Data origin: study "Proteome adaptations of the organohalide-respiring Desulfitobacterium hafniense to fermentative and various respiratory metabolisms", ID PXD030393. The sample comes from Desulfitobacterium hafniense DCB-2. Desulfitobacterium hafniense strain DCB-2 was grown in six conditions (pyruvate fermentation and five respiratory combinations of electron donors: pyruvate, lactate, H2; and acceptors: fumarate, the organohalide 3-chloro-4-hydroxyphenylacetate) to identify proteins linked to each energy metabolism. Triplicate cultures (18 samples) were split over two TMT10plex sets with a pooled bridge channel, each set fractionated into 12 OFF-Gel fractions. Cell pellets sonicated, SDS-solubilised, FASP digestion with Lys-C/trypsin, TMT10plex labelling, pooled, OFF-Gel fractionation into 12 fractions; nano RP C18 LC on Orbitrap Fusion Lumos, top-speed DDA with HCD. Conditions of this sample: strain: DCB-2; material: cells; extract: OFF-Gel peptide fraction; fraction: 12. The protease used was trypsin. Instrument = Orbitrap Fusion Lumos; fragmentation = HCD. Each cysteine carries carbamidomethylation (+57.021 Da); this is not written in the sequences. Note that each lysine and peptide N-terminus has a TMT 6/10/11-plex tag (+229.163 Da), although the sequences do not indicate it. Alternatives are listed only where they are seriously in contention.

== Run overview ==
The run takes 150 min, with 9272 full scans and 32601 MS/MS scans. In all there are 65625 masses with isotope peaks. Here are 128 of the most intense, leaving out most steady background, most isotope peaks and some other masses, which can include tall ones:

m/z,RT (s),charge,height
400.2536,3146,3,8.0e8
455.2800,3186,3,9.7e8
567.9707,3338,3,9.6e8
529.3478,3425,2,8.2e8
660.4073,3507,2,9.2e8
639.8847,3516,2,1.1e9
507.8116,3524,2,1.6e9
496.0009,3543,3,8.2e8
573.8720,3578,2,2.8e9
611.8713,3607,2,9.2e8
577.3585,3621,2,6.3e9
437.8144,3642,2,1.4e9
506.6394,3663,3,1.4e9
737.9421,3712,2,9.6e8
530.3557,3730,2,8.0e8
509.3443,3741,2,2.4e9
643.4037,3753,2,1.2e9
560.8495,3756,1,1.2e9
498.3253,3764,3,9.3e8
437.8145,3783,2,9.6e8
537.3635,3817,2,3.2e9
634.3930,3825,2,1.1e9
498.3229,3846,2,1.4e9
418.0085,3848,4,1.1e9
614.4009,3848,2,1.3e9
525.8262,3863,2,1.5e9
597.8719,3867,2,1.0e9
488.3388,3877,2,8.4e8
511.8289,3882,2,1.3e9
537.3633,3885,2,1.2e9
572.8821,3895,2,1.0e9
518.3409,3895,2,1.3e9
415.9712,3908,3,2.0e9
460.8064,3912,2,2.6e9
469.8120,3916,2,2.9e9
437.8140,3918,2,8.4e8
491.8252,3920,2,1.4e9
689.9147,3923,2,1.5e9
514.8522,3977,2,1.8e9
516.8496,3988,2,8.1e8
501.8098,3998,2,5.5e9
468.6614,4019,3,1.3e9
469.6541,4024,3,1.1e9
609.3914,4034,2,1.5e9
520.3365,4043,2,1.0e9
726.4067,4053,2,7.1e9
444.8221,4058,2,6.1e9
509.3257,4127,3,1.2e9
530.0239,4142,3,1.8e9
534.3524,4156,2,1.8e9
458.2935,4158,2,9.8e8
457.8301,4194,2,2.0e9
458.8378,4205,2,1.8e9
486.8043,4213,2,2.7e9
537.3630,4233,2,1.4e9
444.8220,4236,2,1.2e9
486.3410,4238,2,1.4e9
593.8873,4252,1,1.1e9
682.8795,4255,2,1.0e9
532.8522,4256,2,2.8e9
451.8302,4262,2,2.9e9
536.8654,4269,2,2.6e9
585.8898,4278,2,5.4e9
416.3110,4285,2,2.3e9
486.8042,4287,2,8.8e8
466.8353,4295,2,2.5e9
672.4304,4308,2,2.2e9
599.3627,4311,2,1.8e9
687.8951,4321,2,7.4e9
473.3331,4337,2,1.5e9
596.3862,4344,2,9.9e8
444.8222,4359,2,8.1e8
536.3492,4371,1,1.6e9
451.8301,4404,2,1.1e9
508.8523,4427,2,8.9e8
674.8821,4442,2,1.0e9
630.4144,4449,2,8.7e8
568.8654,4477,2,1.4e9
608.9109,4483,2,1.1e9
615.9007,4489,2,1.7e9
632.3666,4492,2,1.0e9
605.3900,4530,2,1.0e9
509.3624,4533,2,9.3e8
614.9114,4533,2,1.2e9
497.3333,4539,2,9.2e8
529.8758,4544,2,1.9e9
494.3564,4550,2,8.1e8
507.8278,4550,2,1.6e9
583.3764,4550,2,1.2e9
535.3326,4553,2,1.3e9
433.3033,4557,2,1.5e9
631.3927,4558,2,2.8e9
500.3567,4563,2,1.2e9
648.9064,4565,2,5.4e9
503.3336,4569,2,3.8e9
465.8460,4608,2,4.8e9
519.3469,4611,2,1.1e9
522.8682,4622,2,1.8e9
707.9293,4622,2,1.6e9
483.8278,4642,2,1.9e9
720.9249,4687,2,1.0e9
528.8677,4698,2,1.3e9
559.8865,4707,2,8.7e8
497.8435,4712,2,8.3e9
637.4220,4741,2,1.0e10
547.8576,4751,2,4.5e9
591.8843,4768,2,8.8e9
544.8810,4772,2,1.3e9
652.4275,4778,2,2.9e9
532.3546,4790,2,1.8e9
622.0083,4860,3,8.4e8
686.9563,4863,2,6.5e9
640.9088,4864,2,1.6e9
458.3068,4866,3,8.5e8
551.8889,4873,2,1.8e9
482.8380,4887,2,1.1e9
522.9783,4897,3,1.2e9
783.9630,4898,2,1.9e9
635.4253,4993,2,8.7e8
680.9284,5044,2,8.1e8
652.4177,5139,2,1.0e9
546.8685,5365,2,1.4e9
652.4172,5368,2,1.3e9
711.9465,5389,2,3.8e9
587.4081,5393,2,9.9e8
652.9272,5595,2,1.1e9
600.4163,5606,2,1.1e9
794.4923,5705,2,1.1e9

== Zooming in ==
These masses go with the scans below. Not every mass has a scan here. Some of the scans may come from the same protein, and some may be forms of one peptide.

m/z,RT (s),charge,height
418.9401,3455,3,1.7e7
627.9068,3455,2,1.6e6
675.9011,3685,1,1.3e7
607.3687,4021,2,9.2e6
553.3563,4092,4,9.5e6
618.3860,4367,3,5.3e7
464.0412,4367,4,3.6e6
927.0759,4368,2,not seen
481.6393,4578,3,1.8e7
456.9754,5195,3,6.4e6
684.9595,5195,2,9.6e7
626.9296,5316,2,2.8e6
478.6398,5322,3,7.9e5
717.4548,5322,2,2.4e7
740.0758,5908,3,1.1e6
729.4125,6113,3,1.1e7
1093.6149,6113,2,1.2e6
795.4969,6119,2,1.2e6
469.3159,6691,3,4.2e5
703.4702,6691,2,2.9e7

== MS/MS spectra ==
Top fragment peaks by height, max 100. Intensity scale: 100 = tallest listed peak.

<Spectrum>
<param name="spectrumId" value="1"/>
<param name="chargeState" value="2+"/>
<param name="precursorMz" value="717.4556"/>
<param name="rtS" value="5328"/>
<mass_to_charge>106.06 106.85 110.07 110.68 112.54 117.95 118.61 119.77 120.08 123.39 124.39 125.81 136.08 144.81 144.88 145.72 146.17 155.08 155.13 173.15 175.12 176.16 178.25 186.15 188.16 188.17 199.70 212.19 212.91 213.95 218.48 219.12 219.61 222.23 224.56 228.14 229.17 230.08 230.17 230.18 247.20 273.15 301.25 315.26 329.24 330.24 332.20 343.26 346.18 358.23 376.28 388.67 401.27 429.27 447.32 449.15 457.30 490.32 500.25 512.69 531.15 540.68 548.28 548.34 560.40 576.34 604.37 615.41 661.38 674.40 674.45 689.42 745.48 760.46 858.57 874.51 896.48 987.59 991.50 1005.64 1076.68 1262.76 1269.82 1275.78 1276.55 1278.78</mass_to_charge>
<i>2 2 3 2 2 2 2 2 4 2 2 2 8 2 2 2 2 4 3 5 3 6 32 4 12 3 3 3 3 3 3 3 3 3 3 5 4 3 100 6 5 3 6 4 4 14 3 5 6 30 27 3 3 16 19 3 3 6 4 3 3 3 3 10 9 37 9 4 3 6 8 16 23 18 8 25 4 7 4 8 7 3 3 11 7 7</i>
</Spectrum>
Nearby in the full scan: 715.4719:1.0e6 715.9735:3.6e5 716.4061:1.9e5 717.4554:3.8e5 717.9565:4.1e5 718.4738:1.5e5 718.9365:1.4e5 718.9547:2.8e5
Fragment matches:
m/z 376.28: y(1) +K
m/z 447.32: y(2) +A
m/z 560.40: y(3) +I
m/z 674.45: y(4) +N
m/z 745.48: y(5) +A
m/z 858.57: y(6) +I
m/z 1005.64: y(7) +F
m/z 1076.68: y(8) +A
m/z 358.23: b(1) +Q
m/z 429.27: b(2) +A
m/z 576.34: b(3) +F
m/z 689.42: b(4) +I
m/z 760.46: b(5) +A
m/z 874.51: b(6) +N
m/z 987.59: b(7) +I
m/z 330.24: a(1)
m/z 401.27: a(2)
m/z 548.34: a(3)
m/z 219.12: int AF
m/z 228.14: int NI
m/z 332.20: int AFI
m/z 120.08: immonium F
m/z 230.17: whole tag
Proposed sequence: QAFIANIAK
Certainty: 99%

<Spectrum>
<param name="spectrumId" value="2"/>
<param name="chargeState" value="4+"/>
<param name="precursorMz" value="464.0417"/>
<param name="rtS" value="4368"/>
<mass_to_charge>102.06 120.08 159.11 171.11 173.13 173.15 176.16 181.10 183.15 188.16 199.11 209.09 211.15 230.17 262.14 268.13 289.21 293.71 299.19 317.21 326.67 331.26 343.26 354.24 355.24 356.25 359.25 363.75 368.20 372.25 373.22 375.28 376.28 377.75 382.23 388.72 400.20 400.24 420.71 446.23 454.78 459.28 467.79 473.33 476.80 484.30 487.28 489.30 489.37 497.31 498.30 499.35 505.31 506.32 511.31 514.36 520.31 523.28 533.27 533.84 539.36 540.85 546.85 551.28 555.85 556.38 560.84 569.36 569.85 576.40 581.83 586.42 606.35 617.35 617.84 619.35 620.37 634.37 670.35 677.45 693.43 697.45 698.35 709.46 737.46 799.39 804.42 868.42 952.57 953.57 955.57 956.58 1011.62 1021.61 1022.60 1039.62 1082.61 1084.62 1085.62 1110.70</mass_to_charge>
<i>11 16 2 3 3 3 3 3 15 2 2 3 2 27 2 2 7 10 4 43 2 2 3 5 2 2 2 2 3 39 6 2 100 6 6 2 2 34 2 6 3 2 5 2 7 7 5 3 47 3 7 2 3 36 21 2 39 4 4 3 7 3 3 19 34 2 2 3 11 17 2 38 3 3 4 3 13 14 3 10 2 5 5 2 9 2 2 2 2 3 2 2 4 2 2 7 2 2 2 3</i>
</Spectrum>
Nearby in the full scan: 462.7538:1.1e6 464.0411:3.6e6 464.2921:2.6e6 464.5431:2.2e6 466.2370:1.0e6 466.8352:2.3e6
Fragment matches:
m/z 376.28: y(1) +K
m/z 489.37: y(2) +I
m/z 586.42: y(3) +P
m/z 293.71: y(3)^2
m/z 343.26: b(1) +L
m/z 556.38: b(3) +GR
m/z 377.75: b(5)^2 +PT
m/z 476.80: b(7)^2 +PT
m/z 1039.62: b(8) +S
m/z 520.31: b(8)^2
m/z 569.85: b(9)^2 +V
m/z 634.37: b(10)^2 +E
m/z 359.25: y(1)-NH3
m/z 697.45: y(4)-H2O
m/z 539.36: b(3)-NH3
m/z 737.46: b(5)-NH3
m/z 467.79: b(7)-H2O^2
m/z 1021.61: b(8)-H2O
m/z 1022.60: b(8)-NH3
m/z 511.31: b(8)-H2O^2
m/z 560.84: b(9)-H2O^2
m/z 1011.62: a(8)
m/z 171.11: int PT-CO
m/z 181.10: int PT-H2O
m/z 183.15: int PI-CO
m/z 199.11: int PT
m/z 211.15: int PI
m/z 102.06: immonium E
m/z 230.17: whole tag
Proposed sequence: LGRPTPTSVEPIK
Certainty: 99%

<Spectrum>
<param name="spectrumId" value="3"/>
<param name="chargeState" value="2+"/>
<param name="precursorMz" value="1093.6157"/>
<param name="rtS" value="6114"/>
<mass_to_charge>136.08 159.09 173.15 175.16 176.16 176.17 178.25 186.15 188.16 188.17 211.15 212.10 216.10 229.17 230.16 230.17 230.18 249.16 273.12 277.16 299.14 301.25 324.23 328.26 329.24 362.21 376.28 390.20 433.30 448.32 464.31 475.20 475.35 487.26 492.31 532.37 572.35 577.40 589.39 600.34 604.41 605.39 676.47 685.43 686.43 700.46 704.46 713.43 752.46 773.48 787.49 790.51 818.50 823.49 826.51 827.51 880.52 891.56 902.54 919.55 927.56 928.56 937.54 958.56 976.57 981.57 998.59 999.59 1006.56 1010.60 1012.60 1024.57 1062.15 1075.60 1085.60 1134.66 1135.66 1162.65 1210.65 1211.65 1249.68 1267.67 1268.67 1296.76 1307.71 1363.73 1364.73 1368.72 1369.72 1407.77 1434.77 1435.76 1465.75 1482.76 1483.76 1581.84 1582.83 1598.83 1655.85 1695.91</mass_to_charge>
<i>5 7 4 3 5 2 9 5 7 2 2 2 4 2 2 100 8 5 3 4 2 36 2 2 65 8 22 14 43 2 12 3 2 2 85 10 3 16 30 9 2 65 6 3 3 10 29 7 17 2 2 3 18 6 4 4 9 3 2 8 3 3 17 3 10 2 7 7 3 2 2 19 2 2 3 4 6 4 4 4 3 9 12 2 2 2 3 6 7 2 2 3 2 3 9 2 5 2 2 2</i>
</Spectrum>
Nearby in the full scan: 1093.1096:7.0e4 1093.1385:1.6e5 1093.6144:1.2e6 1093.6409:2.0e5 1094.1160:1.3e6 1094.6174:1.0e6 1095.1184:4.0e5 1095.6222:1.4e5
Fragment matches:
m/z 376.28: y(1) +K
m/z 433.30: y(2) +G
m/z 532.37: y(3) +V
m/z 589.39: y(4) +G
m/z 752.46: y(5) +Y
m/z 823.49: y(6) +A
m/z 880.52: y(7) +G
m/z 937.54: y(8) +G
m/z 1024.57: y(9) +S
m/z 1210.65: y(10) +W
m/z 1267.67: y(11) +G
m/z 1368.72: y(12) +T
m/z 1482.76: y(13) +N
m/z 1581.84: y(14) +V
m/z 329.24: b(1) +V
m/z 492.31: b(2) +Y
m/z 605.39: b(3) +L
m/z 704.46: b(4) +V
m/z 818.50: b(5) +N
m/z 919.55: b(6) +T
m/z 976.57: b(7) +G
m/z 1162.65: b(8) +W
m/z 1249.68: b(9) +S
m/z 1363.73: b(11) +GG
m/z 1434.77: b(12) +A
m/z 1006.56: y(9)-H2O
m/z 958.56: b(7)-H2O
m/z 301.25: a(1)
m/z 464.31: a(2)
m/z 577.40: a(3)
m/z 676.47: a(4)
m/z 790.51: a(5)
m/z 891.56: a(6)
m/z 1134.66: a(8)
m/z 216.10: int NT
m/z 249.16: int YL-CO
m/z 273.12: int NTG
m/z 277.16: int YL
m/z 136.08: immonium Y
m/z 159.09: immonium W
m/z 230.17: whole tag
m/z 1211.65: y(10) 13C
m/z 1268.67: y(11) 13C
m/z 1369.72: y(12) 13C
m/z 1435.76: b(12) 13C
Proposed sequence: VYLVNTGWSGGAYGVGK
Certainty: 99%
Probably mixed in: CPLIITM[+15.9949]LPNSPQVK/2 at m/z 1093.14, with y(2) 475.35, b(2) 487.26, b(3) 600.34, y(4) 700.46, b(4) 713.43, y(5) 787.49, b(5) 826.51, b(6) 927.56, y(7) 998.59

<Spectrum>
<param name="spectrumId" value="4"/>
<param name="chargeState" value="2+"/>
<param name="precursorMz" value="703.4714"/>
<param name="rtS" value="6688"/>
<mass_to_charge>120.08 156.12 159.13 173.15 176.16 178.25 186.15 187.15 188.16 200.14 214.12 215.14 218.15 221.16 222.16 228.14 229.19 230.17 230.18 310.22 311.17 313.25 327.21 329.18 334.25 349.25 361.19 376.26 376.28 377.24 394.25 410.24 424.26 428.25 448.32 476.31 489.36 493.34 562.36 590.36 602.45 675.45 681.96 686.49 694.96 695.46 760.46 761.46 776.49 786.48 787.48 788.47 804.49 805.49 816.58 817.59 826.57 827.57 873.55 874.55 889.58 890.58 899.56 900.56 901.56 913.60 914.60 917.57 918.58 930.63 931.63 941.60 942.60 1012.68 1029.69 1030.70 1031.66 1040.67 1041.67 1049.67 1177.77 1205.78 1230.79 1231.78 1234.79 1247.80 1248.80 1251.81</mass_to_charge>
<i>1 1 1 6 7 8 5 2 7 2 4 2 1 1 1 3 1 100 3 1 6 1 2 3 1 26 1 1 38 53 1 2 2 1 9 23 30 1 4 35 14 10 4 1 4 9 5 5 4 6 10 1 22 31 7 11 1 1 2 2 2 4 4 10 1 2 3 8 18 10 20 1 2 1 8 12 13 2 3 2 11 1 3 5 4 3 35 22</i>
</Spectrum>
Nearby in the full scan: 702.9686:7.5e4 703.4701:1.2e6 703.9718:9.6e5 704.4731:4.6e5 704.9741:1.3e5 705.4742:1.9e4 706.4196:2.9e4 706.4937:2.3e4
Fragment matches:
m/z 376.28: y(1) +K
m/z 489.36: y(2) +L
m/z 602.45: y(3) +I
m/z 816.58: y(5) +LT
m/z 930.63: y(6) +N
m/z 1029.69: y(7) +V
m/z 377.24: b(1) +F
m/z 476.31: b(2) +V
m/z 590.36: b(3) +N
m/z 804.49: b(5) +LT
m/z 917.57: b(6) +I
m/z 913.60: y(6)-NH3
m/z 786.48: b(5)-H2O
m/z 899.56: b(6)-H2O
m/z 349.25: a(1)
m/z 448.32: a(2)
m/z 562.36: a(3)
m/z 776.49: a(5)
m/z 889.58: a(6)
m/z 311.17: int NLT-H2O
m/z 327.21: int VNL
m/z 329.18: int NLT
m/z 428.25: int VNLT
m/z 120.08: immonium F
m/z 230.17: whole tag
Proposed sequence: FVNLTILK
Certainty: 99%

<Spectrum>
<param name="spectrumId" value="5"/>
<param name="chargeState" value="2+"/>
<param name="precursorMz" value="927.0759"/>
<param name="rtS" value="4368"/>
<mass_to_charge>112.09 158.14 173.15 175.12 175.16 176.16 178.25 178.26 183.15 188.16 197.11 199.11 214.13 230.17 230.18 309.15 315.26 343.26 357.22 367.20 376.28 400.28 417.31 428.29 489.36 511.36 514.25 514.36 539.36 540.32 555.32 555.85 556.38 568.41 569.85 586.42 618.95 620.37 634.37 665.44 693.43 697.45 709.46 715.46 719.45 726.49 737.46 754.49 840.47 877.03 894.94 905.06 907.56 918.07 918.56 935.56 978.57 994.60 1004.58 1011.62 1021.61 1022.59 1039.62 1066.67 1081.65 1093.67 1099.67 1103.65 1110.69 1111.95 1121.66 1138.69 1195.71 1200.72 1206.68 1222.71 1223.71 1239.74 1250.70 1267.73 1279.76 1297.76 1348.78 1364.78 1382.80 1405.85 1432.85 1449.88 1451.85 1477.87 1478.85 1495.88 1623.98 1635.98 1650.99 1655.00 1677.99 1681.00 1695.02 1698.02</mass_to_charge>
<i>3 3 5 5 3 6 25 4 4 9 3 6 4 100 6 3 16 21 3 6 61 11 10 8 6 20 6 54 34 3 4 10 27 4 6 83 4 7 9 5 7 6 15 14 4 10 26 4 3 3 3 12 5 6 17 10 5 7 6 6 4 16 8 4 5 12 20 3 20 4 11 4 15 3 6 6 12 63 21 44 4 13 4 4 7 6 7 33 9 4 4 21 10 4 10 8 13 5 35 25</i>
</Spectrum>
The same neutral mass as scan 2, in a different charge state and at about the same time. Recurring here: that scan's b(1), b(3), b(8), b(9)^2, b(10)^2, y(1), y(2) and y(3).
Fragment matches:
m/z 376.28: y(1) +K
m/z 489.36: y(2) +I
m/z 586.42: y(3) +P
m/z 715.46: y(4) +E
m/z 1099.67: y(8)
m/z 1200.72: y(9) +T
m/z 1297.76: y(10) +P
m/z 343.26: b(1) +L
m/z 400.28: b(2) +G
m/z 556.38: b(3) +R
m/z 754.49: b(5) +PT
m/z 1039.62: b(8) +PTS
m/z 1138.69: b(9) +V
m/z 569.85: b(9)^2
m/z 1267.73: b(10) +E
m/z 634.37: b(10)^2
m/z 1364.78: b(11) +P
m/z 1477.87: b(12) +I
m/z 568.41: y(3)-H2O
m/z 697.45: y(4)-H2O
m/z 1081.65: y(8)-H2O
m/z 1279.76: y(10)-H2O
m/z 539.36: b(3)-NH3
m/z 737.46: b(5)-NH3
m/z 935.56: b(7)-NH3
m/z 1021.61: b(8)-H2O
m/z 1022.59: b(8)-NH3
m/z 1121.66: b(9)-NH3
m/z 1250.70: b(10)-NH3
m/z 315.26: a(1)
m/z 726.49: a(5)
m/z 1011.62: a(8)
m/z 1110.69: a(9)
m/z 1239.74: a(10)
m/z 1449.88: a(12)
m/z 918.07: precursor-H2O^2
m/z 918.56: precursor-NH3^2
m/z 199.11: int PT
m/z 214.13: int GR
m/z 514.25: int PTSVE
m/z 112.09: immonium R-NH3
m/z 230.17: whole tag
Proposed sequence: LGRPTPTSVEPIK
Certainty: 99%

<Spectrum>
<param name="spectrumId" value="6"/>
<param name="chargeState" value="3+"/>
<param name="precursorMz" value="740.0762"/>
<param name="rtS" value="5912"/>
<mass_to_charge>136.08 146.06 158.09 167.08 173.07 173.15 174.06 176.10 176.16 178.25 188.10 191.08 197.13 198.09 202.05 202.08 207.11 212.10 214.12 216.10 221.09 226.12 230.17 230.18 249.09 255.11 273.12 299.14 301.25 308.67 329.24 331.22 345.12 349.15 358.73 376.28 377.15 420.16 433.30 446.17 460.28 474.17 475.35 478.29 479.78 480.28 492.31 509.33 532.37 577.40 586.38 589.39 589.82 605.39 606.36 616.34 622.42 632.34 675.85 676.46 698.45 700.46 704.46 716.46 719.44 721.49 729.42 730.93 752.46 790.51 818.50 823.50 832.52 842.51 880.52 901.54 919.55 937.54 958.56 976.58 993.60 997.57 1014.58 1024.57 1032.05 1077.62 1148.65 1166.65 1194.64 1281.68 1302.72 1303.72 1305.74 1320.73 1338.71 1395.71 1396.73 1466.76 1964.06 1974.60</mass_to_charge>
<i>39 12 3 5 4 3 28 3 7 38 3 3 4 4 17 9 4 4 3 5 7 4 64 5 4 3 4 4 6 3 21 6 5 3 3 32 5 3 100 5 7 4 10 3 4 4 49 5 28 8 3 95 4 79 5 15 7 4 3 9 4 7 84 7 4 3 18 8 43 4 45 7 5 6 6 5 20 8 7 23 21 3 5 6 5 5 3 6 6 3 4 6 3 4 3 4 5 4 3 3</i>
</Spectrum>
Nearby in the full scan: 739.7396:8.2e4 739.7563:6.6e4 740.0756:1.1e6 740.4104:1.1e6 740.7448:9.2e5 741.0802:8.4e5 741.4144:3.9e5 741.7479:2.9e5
Relative to scan 3, the neutral mass is about 31.99 Da heavier. The peaks in common include that scan's y(2), y(3), y(4), y(5), y(6), y(7), y(8) and y(9). Shifted by that mass: that scan's b(8) to 1194.64, b(9) to 1281.68, b(11) to 1395.71, b(12) to 1466.76.
Fragment matches:
m/z 376.28: y(1) +K
m/z 433.30: y(2) +G
m/z 532.37: y(3) +V
m/z 589.39: y(4) +G
m/z 752.46: y(5) +Y
m/z 823.50: y(6) +A
m/z 880.52: y(7) +G
m/z 937.54: y(8) +G
m/z 1024.57: y(9) +S
m/z 329.24: b(1) +V
m/z 492.31: b(2) +Y
m/z 605.39: b(3) +L
m/z 704.46: b(4) +V
m/z 818.50: b(5) +N
m/z 919.55: b(6) +T
m/z 976.58: b(7) +G
m/z 1194.64: b(8) +W[+31.9898]
m/z 1281.68: b(9) +S
m/z 1338.71: b(10) +G
m/z 1395.71: b(11) +G
m/z 1466.76: b(12) +A
m/z 901.54: b(6)-H2O
m/z 958.56: b(7)-H2O
m/z 301.25: a(1)
m/z 577.40: a(3)
m/z 676.46: a(4)
m/z 790.51: a(5)
m/z 1166.65: a(8)
m/z 188.10: int NT-CO
m/z 198.09: int NT-H2O
m/z 202.08: int SGG
m/z 214.12: int VN
m/z 216.10: int NT
m/z 221.09: int YG
m/z 255.11: int NTG-H2O
m/z 273.12: int NTG
m/z 349.15: int GGAY
m/z 377.15: int TGW[+31.9898]
m/z 420.16: int GW[+31.9898]SG
m/z 136.08: immonium Y
m/z 230.17: whole tag
Proposed sequence: VYLVNTGW[+31.9898]SGGAYGVGK
Certainty: 90%

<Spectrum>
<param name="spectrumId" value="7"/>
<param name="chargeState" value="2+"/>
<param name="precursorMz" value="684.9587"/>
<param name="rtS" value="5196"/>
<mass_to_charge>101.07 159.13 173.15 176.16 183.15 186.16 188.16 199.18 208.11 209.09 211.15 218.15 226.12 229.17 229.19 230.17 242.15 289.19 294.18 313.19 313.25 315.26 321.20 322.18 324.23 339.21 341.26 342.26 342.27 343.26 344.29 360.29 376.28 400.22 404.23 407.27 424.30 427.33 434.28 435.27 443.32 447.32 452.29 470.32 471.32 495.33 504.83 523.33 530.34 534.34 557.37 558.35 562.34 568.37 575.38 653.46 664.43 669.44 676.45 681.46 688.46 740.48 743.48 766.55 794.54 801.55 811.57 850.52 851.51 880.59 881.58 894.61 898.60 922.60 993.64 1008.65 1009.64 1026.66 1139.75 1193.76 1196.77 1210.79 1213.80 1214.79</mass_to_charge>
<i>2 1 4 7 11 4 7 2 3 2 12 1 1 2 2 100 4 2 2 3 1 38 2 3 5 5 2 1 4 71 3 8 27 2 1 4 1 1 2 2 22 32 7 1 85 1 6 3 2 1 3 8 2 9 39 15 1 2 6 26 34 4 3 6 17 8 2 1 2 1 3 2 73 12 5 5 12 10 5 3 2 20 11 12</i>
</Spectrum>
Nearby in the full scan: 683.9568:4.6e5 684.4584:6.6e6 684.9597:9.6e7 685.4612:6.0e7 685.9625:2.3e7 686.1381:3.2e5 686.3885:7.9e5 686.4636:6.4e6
Fragment matches:
m/z 376.28: y(1) +K
m/z 447.32: y(2) +A
m/z 575.38: y(3) +Q
m/z 688.46: y(4) +I
m/z 801.55: y(5) +I
m/z 898.60: y(6) +P
m/z 1026.66: y(7) +Q
m/z 343.26: b(1) +L
m/z 471.32: b(2) +Q
m/z 568.37: b(3) +P
m/z 681.46: b(4) +I
m/z 794.54: b(5) +I
m/z 922.60: b(6) +Q
m/z 993.64: b(7) +A
m/z 557.37: y(3)-H2O
m/z 558.35: y(3)-NH3
m/z 881.58: y(6)-NH3
m/z 1009.64: y(7)-NH3
m/z 664.43: b(4)-NH3
m/z 315.26: a(1)
m/z 443.32: a(2)
m/z 653.46: a(4)
m/z 766.55: a(5)
m/z 894.61: a(6)
m/z 676.45: precursor-NH3^2
m/z 183.15: int PI-CO
m/z 211.15: int PI
m/z 226.12: int QP
m/z 242.15: int IQ
m/z 313.19: int IQA
m/z 324.23: int PII
m/z 339.21: int QPI
m/z 452.29: int QPII
m/z 523.33: int PIIQA
m/z 101.07: immonium Q
m/z 230.17: whole tag
Proposed sequence: LQPIIQAK
Certainty: 99%

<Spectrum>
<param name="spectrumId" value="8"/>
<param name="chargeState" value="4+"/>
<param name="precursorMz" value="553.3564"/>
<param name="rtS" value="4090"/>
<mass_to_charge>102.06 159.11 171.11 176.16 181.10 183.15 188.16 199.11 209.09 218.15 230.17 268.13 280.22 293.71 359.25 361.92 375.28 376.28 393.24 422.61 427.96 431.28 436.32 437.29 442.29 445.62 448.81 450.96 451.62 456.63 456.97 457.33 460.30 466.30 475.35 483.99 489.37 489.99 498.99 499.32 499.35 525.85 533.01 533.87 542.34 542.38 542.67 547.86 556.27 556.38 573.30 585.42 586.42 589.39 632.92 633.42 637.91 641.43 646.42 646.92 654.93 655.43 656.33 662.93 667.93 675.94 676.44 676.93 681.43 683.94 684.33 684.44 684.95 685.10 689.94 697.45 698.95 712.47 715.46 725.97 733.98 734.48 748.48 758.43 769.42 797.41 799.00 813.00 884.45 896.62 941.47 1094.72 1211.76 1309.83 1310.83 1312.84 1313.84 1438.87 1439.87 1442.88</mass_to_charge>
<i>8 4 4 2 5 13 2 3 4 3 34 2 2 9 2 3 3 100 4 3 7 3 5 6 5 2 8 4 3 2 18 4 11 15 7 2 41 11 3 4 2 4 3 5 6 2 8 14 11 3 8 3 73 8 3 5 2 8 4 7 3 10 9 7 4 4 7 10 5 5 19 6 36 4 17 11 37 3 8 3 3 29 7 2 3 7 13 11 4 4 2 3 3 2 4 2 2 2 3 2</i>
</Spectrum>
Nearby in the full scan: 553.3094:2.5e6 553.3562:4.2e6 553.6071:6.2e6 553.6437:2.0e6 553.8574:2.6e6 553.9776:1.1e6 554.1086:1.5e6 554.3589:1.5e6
Against scan 2, the neutral mass is about 357.26 Da heavier. Shared peaks include that scan's y(1), y(2), y(3) and y(3)^2. Shifted by that mass, divided by the ion's charge: scan 2's b(5)^2 to 556.38 (b(6)^2 here), b(7)^2 to 655.43 (b(8)^2 here), b(8)^2 to 698.95 (b(9)^2 here), b(9)^2 to 748.48 (b(10)^2 here), b(10)^2 to 813.00 (b(11)^2 here).
Fragment matches:
m/z 376.28: y(1) +K
m/z 489.37: y(2) +I
m/z 586.42: y(3) +P
m/z 293.71: y(3)^2
m/z 715.46: y(4) +E
m/z 457.33: b(4)^2
m/z 556.38: b(6)^2 +PT
m/z 655.43: b(8)^2 +PT
m/z 437.29: b(8)^3
m/z 698.95: b(9)^2 +S
m/z 466.30: b(9)^3
m/z 748.48: b(10)^2 +V
m/z 499.32: b(10)^3
m/z 813.00: b(11)^2 +E
m/z 542.34: b(11)^3
m/z 359.25: y(1)-NH3
m/z 697.45: y(4)-H2O
m/z 896.62: b(4)-NH3
m/z 448.81: b(4)-NH3^2
m/z 1094.72: b(6)-NH3
m/z 547.86: b(6)-NH3^2
m/z 646.42: b(8)-H2O^2
m/z 646.92: b(8)-NH3^2
m/z 689.94: b(9)-H2O^2
m/z 171.11: int LG
m/z 181.10: int PT-H2O
m/z 199.11: int PT
m/z 102.06: immonium E
m/z 230.17: whole tag
m/z 542.67: b(11)^3 13C
Proposed sequence: KLGRPTPTSVEPIK
Certainty: 99%

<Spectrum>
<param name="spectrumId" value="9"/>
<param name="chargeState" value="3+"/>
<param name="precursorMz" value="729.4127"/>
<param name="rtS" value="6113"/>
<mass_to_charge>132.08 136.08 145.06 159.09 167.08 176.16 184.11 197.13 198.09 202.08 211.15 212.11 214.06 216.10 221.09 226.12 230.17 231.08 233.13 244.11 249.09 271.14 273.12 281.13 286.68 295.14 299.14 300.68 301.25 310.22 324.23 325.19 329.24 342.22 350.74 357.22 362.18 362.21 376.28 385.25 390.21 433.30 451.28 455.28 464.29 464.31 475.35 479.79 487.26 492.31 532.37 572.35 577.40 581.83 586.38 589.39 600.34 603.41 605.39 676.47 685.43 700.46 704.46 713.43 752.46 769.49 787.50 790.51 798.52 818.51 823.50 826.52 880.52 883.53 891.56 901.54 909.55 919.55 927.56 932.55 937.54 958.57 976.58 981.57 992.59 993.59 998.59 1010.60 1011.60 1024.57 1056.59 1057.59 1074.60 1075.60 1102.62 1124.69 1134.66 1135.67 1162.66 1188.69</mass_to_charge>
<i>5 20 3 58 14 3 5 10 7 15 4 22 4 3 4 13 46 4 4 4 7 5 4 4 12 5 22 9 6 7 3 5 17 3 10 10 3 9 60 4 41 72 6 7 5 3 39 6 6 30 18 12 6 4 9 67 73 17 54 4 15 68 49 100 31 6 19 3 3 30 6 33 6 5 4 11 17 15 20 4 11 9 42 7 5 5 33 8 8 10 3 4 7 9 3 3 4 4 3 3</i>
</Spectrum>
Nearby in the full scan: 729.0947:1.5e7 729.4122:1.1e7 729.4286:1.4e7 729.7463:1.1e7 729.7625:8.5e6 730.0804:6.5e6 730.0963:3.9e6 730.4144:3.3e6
The same neutral mass as scan 3, at another charge and at about the same time. The peaks in common include that scan's y(2), y(3), y(4), y(5), y(6), y(7), y(8) and y(9).
Fragment matches:
m/z 376.28: y(1) +K
m/z 433.30: y(2) +G
m/z 532.37: y(3) +V
m/z 589.39: y(4) +G
m/z 752.46: y(5) +Y
m/z 823.50: y(6) +A
m/z 880.52: y(7) +G
m/z 937.54: y(8) +G
m/z 1024.57: y(9) +S
m/z 329.24: b(1) +V
m/z 492.31: b(2) +Y
m/z 605.39: b(3) +L
m/z 704.46: b(4) +V
m/z 818.51: b(5) +N
m/z 919.55: b(6) +T
m/z 976.58: b(7) +G
m/z 1162.66: b(8) +W
m/z 901.54: b(6)-H2O
m/z 958.57: b(7)-H2O
m/z 301.25: a(1)
m/z 464.31: a(2)
m/z 577.40: a(3)
m/z 676.47: a(4)
m/z 790.51: a(5)
m/z 891.56: a(6)
m/z 1134.66: a(8)
m/z 145.06: int SG
m/z 198.09: int NT-H2O
m/z 202.08: int SGG
m/z 216.10: int NT
m/z 221.09: int YG
m/z 244.11: int GW
m/z 273.12: int NTG
m/z 136.08: immonium Y
m/z 159.09: immonium W
m/z 230.17: whole tag
m/z 1135.67: a(8) 13C
Proposed sequence: VYLVNTGWSGGAYGVGK
Certainty: 99%
Probably mixed in: CPLIITM[+15.9949]LPNSPQVK/3 at m/z 729.10, with y(2) 475.35, b(2) 487.26, b(3) 600.34, y(3) 603.41, y(4) 700.46, b(4) 713.43, y(5) 787.50, b(5) 826.52, b(6) 927.56, y(7) 998.59, b(7) 1074.60

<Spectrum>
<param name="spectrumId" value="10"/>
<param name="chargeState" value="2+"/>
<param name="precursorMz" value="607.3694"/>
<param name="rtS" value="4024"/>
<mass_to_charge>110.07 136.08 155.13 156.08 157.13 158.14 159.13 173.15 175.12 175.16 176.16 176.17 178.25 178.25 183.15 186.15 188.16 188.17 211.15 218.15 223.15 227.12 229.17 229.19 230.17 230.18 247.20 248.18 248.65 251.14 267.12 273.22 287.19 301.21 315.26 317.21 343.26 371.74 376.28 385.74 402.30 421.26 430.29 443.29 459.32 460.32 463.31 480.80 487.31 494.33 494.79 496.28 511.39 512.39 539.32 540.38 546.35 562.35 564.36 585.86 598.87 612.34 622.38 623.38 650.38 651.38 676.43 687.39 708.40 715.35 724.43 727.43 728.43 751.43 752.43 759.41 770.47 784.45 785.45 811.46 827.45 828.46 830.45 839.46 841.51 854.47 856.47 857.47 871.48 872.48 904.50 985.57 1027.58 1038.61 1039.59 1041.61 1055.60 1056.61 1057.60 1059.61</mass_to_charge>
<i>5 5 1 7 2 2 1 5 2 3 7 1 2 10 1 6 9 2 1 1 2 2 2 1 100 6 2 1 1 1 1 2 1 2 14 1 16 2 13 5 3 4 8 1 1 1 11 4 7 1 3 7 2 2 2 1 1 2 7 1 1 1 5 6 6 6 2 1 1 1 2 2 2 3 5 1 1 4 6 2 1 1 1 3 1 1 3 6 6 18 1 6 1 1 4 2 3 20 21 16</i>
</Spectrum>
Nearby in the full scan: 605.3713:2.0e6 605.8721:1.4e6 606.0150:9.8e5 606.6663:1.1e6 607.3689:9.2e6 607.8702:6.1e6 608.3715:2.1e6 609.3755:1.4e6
Fragment matches:
m/z 376.28: y(1) +K
m/z 463.31: y(2) +S
m/z 564.36: y(3) +T
m/z 727.43: y(4) +Y
m/z 784.45: y(5) +G
m/z 871.48: y(6) +S
m/z 343.26: b(1) +L
m/z 430.29: b(2) +S
m/z 487.31: b(3) +G
m/z 650.38: b(4) +Y
m/z 751.43: b(5) +T
m/z 546.35: y(3)-H2O
m/z 315.26: a(1)
m/z 402.30: a(2)
m/z 459.32: a(3)
m/z 622.38: a(4)
m/z 136.08: immonium Y
m/z 230.17: whole tag
Proposed sequence: LSGYTSK
Certainty: 99%

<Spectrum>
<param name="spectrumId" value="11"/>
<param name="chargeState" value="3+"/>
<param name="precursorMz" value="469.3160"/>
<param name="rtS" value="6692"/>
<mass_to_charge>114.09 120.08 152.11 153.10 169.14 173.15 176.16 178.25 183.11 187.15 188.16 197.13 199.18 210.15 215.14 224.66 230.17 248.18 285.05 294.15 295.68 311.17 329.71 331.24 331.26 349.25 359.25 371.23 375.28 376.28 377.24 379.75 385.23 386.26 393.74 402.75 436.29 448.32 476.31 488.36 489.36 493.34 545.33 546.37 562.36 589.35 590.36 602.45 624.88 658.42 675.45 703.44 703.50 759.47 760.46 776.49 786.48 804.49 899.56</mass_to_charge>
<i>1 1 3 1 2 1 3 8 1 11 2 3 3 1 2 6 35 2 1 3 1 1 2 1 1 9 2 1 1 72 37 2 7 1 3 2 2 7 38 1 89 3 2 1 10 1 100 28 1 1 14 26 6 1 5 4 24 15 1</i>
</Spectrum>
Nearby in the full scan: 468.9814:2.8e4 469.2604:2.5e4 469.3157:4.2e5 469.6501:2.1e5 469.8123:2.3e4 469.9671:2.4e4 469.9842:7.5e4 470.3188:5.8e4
Same neutral mass as scan 4, at another charge and at about the same time. The peaks in common include that scan's b(1), b(2), b(3), b(5), y(1), y(2) and y(3).
Fragment matches:
m/z 376.28: y(1) +K
m/z 489.36: y(2) +L
m/z 602.45: y(3) +I
m/z 703.50: y(4) +T
m/z 377.24: b(1) +F
m/z 476.31: b(2) +V
m/z 590.36: b(3) +N
m/z 703.44: b(4) +L
m/z 804.49: b(5) +T
m/z 359.25: y(1)-NH3
m/z 786.48: b(5)-H2O
m/z 899.56: b(6)-H2O
m/z 349.25: a(1)
m/z 448.32: a(2)
m/z 562.36: a(3)
m/z 675.45: a(4)
m/z 776.49: a(5)
m/z 187.15: int LT-CO
m/z 197.13: int LT-H2O
m/z 215.14: int LT
m/z 120.08: immonium F
m/z 230.17: whole tag
Proposed sequence: FVNLTILK
Certainty: 99%

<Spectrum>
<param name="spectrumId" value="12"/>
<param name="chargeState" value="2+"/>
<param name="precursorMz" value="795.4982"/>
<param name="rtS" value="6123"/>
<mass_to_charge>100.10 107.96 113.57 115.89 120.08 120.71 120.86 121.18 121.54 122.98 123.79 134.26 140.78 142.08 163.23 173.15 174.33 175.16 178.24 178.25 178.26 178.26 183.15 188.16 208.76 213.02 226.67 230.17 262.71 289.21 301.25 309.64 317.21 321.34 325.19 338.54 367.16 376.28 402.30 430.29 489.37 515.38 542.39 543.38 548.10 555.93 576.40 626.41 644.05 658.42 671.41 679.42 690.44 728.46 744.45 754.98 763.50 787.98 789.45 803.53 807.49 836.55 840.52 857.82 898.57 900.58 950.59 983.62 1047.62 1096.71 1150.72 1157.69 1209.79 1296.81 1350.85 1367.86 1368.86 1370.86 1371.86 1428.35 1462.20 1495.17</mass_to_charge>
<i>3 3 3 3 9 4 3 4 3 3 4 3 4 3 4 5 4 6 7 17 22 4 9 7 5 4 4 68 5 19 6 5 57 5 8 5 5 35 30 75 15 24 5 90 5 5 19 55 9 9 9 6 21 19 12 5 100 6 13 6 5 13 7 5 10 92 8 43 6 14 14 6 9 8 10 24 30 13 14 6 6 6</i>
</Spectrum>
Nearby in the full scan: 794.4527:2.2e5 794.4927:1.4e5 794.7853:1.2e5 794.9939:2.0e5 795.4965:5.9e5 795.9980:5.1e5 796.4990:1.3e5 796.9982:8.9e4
Fragment matches:
m/z 376.28: y(1) +K
m/z 489.37: y(2) +L
m/z 576.40: y(3) +S
m/z 690.44: y(4) +N
m/z 803.53: y(5) +L
m/z 900.58: y(6) +P
m/z 1047.62: y(7) +M[+15.9949]
m/z 317.21: b(1) +S
m/z 430.29: b(2) +L
m/z 543.38: b(3) +L
m/z 983.62: y(7)-CH4SO
m/z 1096.71: y(8)-CH4SO
m/z 1209.79: y(9)-CH4SO
m/z 626.41: b(4)-CH4SO
m/z 836.55: b(6)-CH4SO
m/z 950.59: b(7)-CH4SO
m/z 1150.72: b(9)-CH4SO
m/z 289.21: a(1)
m/z 402.30: a(2)
m/z 515.38: a(3)
m/z 763.50: precursor-CH4SO^2
m/z 325.19: int PLN
m/z 230.17: whole tag
Proposed sequence: SLLM[+15.9949]PLNSLK
Certainty: 99%

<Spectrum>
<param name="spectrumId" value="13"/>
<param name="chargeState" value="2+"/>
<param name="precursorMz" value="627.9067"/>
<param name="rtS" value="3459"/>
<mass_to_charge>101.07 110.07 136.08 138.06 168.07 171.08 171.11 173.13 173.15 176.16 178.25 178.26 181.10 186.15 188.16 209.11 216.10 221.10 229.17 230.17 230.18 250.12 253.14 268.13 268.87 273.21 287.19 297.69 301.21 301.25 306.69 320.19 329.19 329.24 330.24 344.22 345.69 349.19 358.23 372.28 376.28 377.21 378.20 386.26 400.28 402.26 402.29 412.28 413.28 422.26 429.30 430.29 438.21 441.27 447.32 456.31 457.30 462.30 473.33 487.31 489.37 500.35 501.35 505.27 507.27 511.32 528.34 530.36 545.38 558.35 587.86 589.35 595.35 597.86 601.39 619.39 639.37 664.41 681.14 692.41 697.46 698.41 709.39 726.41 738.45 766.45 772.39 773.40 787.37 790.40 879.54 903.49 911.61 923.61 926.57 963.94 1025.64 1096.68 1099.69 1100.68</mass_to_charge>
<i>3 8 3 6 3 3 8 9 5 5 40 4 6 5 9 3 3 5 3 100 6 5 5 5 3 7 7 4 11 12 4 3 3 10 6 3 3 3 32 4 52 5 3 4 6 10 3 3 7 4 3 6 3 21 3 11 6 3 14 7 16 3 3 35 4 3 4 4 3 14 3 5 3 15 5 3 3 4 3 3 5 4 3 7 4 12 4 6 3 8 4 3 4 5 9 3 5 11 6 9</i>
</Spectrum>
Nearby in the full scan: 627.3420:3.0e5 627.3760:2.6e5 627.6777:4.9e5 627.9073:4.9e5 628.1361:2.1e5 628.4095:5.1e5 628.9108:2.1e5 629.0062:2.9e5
Fragment matches:
m/z 376.28: y(1) +K
m/z 489.37: y(2) +L
m/z 697.46: y(4) +AH
m/z 926.57: y(6) +TQ
m/z 329.24: b(1) +V
m/z 430.29: b(2) +T
m/z 558.35: b(3) +Q
m/z 766.45: b(5) +AH
m/z 879.54: b(6) +L
m/z 412.28: b(2)-H2O
m/z 301.25: a(1)
m/z 402.29: a(2)
m/z 530.36: a(3)
m/z 738.45: a(5)
m/z 438.21: int TQAH
m/z 101.07: immonium Q
m/z 110.07: immonium H
m/z 230.17: whole tag
Proposed sequence: VTQAHLK
Certainty: 85%

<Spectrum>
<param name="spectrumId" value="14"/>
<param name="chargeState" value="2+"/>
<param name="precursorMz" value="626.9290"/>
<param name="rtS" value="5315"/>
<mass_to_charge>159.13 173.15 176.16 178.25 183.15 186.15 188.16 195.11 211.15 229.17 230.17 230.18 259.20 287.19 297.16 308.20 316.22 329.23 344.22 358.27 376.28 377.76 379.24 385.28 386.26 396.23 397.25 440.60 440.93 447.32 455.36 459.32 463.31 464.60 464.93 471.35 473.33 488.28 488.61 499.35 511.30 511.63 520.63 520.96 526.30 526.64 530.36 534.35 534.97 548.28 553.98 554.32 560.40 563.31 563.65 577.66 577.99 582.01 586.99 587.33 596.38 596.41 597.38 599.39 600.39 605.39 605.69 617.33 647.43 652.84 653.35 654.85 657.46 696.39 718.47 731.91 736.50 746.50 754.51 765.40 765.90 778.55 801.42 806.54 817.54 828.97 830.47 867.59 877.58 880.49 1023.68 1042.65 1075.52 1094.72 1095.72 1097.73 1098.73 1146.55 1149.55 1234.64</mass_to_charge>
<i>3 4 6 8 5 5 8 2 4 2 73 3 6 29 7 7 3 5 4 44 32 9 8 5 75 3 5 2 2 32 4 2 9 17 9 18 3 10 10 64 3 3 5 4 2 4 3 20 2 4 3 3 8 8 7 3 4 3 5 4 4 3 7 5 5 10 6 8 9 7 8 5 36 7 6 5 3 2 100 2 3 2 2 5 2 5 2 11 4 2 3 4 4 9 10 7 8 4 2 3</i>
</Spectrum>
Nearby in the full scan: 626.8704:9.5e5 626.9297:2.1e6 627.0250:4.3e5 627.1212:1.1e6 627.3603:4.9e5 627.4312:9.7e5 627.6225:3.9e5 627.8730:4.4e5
Fragment matches:
m/z 376.28: y(1) +K
m/z 447.32: y(2) +A
m/z 560.40: y(3) +I
m/z 657.46: y(4) +P
m/z 329.23: y(4)^2
m/z 754.51: y(5) +P
m/z 377.76: y(5)^2
m/z 867.59: y(6) +L
m/z 287.19: b(1) +G
m/z 386.26: b(2) +V
m/z 499.35: b(3) +L
m/z 596.41: b(4) +P
m/z 806.54: b(6) +PI
m/z 877.58: b(7) +A
m/z 259.20: a(1)
m/z 358.27: a(2)
m/z 471.35: a(3)
m/z 778.55: a(6)
m/z 183.15: int LP-CO
m/z 195.11: int PP
m/z 211.15: int LP
m/z 308.20: int LPP
m/z 379.24: int PPIA
m/z 230.17: whole tag
Proposed sequence: GVLPPIAK
Certainty: 99%

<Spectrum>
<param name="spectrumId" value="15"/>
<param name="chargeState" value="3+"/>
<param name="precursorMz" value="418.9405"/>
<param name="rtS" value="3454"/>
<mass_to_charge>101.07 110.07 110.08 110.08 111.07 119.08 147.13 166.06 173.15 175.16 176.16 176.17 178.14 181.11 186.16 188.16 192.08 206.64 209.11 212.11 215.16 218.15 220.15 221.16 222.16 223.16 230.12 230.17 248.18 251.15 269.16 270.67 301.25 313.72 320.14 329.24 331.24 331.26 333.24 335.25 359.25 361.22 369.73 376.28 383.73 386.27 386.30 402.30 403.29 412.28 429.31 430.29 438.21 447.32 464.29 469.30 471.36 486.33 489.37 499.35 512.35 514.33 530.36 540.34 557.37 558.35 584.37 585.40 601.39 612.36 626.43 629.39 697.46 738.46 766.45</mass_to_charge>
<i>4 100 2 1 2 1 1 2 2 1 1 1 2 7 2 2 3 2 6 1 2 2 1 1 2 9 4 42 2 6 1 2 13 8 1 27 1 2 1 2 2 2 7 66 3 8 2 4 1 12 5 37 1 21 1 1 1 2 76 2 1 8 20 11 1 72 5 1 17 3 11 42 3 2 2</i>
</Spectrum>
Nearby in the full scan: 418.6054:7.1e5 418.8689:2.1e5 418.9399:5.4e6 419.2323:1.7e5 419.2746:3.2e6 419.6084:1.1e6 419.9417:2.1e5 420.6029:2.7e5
Same neutral mass as scan 13, in a different charge state and at about the same time. The peaks in common include scan 13's b(1), b(2), b(3), b(5), y(1), y(2) and y(4).
Fragment matches:
m/z 376.28: y(1) +K
m/z 489.37: y(2) +L
m/z 626.43: y(3) +H
m/z 313.72: y(3)^2
m/z 697.46: y(4) +A
m/z 329.24: b(1) +V
m/z 430.29: b(2) +T
m/z 558.35: b(3) +Q
m/z 629.39: b(4) +A
m/z 766.45: b(5) +H
m/z 383.73: b(5)^2
m/z 359.25: y(1)-NH3
m/z 471.36: y(2)-H2O
m/z 412.28: b(2)-H2O
m/z 540.34: b(3)-H2O
m/z 612.36: b(4)-NH3
m/z 301.25: a(1)
m/z 402.30: a(2)
m/z 530.36: a(3)
m/z 601.39: a(4)
m/z 738.46: a(5)
m/z 181.11: int AH-CO
m/z 209.11: int AH
m/z 212.11: int TQ-H2O
m/z 223.16: int HL-CO
m/z 230.12: int TQ
m/z 251.15: int HL
m/z 438.21: int TQAH
m/z 101.07: immonium Q
m/z 110.07: immonium H
m/z 230.17: whole tag
Proposed sequence: VTQAHLK
Certainty: 99%

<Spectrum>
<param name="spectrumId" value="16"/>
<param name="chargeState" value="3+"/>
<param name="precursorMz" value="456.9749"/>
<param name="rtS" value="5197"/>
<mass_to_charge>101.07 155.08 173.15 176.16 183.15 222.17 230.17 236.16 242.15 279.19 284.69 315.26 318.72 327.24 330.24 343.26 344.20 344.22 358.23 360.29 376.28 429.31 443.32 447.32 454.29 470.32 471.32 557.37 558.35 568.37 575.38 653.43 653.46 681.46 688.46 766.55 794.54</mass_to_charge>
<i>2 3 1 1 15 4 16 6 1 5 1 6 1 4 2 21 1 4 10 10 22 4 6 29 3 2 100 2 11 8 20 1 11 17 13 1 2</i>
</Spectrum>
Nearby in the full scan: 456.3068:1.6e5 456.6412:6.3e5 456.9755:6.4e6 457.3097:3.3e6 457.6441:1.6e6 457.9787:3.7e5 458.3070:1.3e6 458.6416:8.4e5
The same neutral mass as scan 7, at another charge and at about the same time. Recurring here: that scan's b(2), b(3), b(4), b(5), y(1), y(2), y(3) and y(4).
Fragment matches:
m/z 376.28: y(1) +K
m/z 447.32: y(2) +A
m/z 575.38: y(3) +Q
m/z 688.46: y(4) +I
m/z 343.26: b(1) +L
m/z 471.32: b(2) +Q
m/z 568.37: b(3) +P
m/z 681.46: b(4) +I
m/z 794.54: b(5) +I
m/z 429.31: y(2)-H2O
m/z 557.37: y(3)-H2O
m/z 558.35: y(3)-NH3
m/z 454.29: b(2)-NH3
m/z 315.26: a(1)
m/z 443.32: a(2)
m/z 653.46: a(4)
m/z 766.55: a(5)
m/z 242.15: int IQ
m/z 101.07: immonium Q
m/z 230.17: whole tag
Proposed sequence: LQPIIQAK
Certainty: 99%

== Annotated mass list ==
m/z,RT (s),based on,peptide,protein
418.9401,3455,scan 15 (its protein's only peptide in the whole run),VTQAHLK,Rhodanese domain protein (B8G167) (rests on one peptide)
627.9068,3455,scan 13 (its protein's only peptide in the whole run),VTQAHLK,Rhodanese domain protein (B8G167) (rests on one peptide)
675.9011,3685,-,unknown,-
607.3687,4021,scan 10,LSGYTSK,pckA
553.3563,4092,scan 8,KLGRPTPTSVEPIK,LUD domain-containing protein (B8G1M7)
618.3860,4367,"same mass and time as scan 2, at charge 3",LGRPTPTSVEPIK,LUD domain-containing protein (B8G1M7)
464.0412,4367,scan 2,LGRPTPTSVEPIK,LUD domain-containing protein (B8G1M7)
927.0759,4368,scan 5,LGRPTPTSVEPIK,LUD domain-containing protein (B8G1M7)
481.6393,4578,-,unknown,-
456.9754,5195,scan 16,LQPIIQAK,Abortive phage infection protein C-terminal domain-containing protein (B8FXD1)
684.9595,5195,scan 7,LQPIIQAK,Abortive phage infection protein C-terminal domain-containing protein (B8FXD1)
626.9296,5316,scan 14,GVLPPIAK,pckA
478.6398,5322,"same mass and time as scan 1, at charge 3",QAFIANIAK,LUD domain-containing protein (B8G1M7)
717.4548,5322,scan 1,QAFIANIAK,LUD domain-containing protein (B8G1M7)
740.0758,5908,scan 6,VYLVNTGW[+31.9898]SGGAYGVGK,pckA
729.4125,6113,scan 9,VYLVNTGWSGGAYGVGK,pckA
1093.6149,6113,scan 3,VYLVNTGWSGGAYGVGK,pckA
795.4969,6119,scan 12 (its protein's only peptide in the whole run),SLLM[+15.9949]PLNSLK,Rhodanese domain protein (B8FXL4) (rests on one peptide)
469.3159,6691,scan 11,FVNLTILK,Abortive phage infection protein C-terminal domain-containing protein (B8FXD1)
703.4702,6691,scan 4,FVNLTILK,Abortive phage infection protein C-terminal domain-containing protein (B8FXD1)

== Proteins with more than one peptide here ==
- Scans 1, 2, 5 and 8: 3 peptides of LUD domain-containing protein (Dhaf_3261, B8G1M7). These scans cover residues 5-27 of its 222 residues.
- Scans 3, 6, 9, 10 and 14: 3 peptides of Phosphoenolpyruvate carboxykinase (ATP) (pckA, B8FZX0). These scans cover residues 337-344, 355-361 and 407-423 of its 513 residues.
- Scans 4, 7, 11 and 16: 2 peptides of Abortive phage infection protein C-terminal domain-containing protein (Dhaf_2826, B8FXD1). These scans cover residues 3-10 and 31-38 of its 659 residues.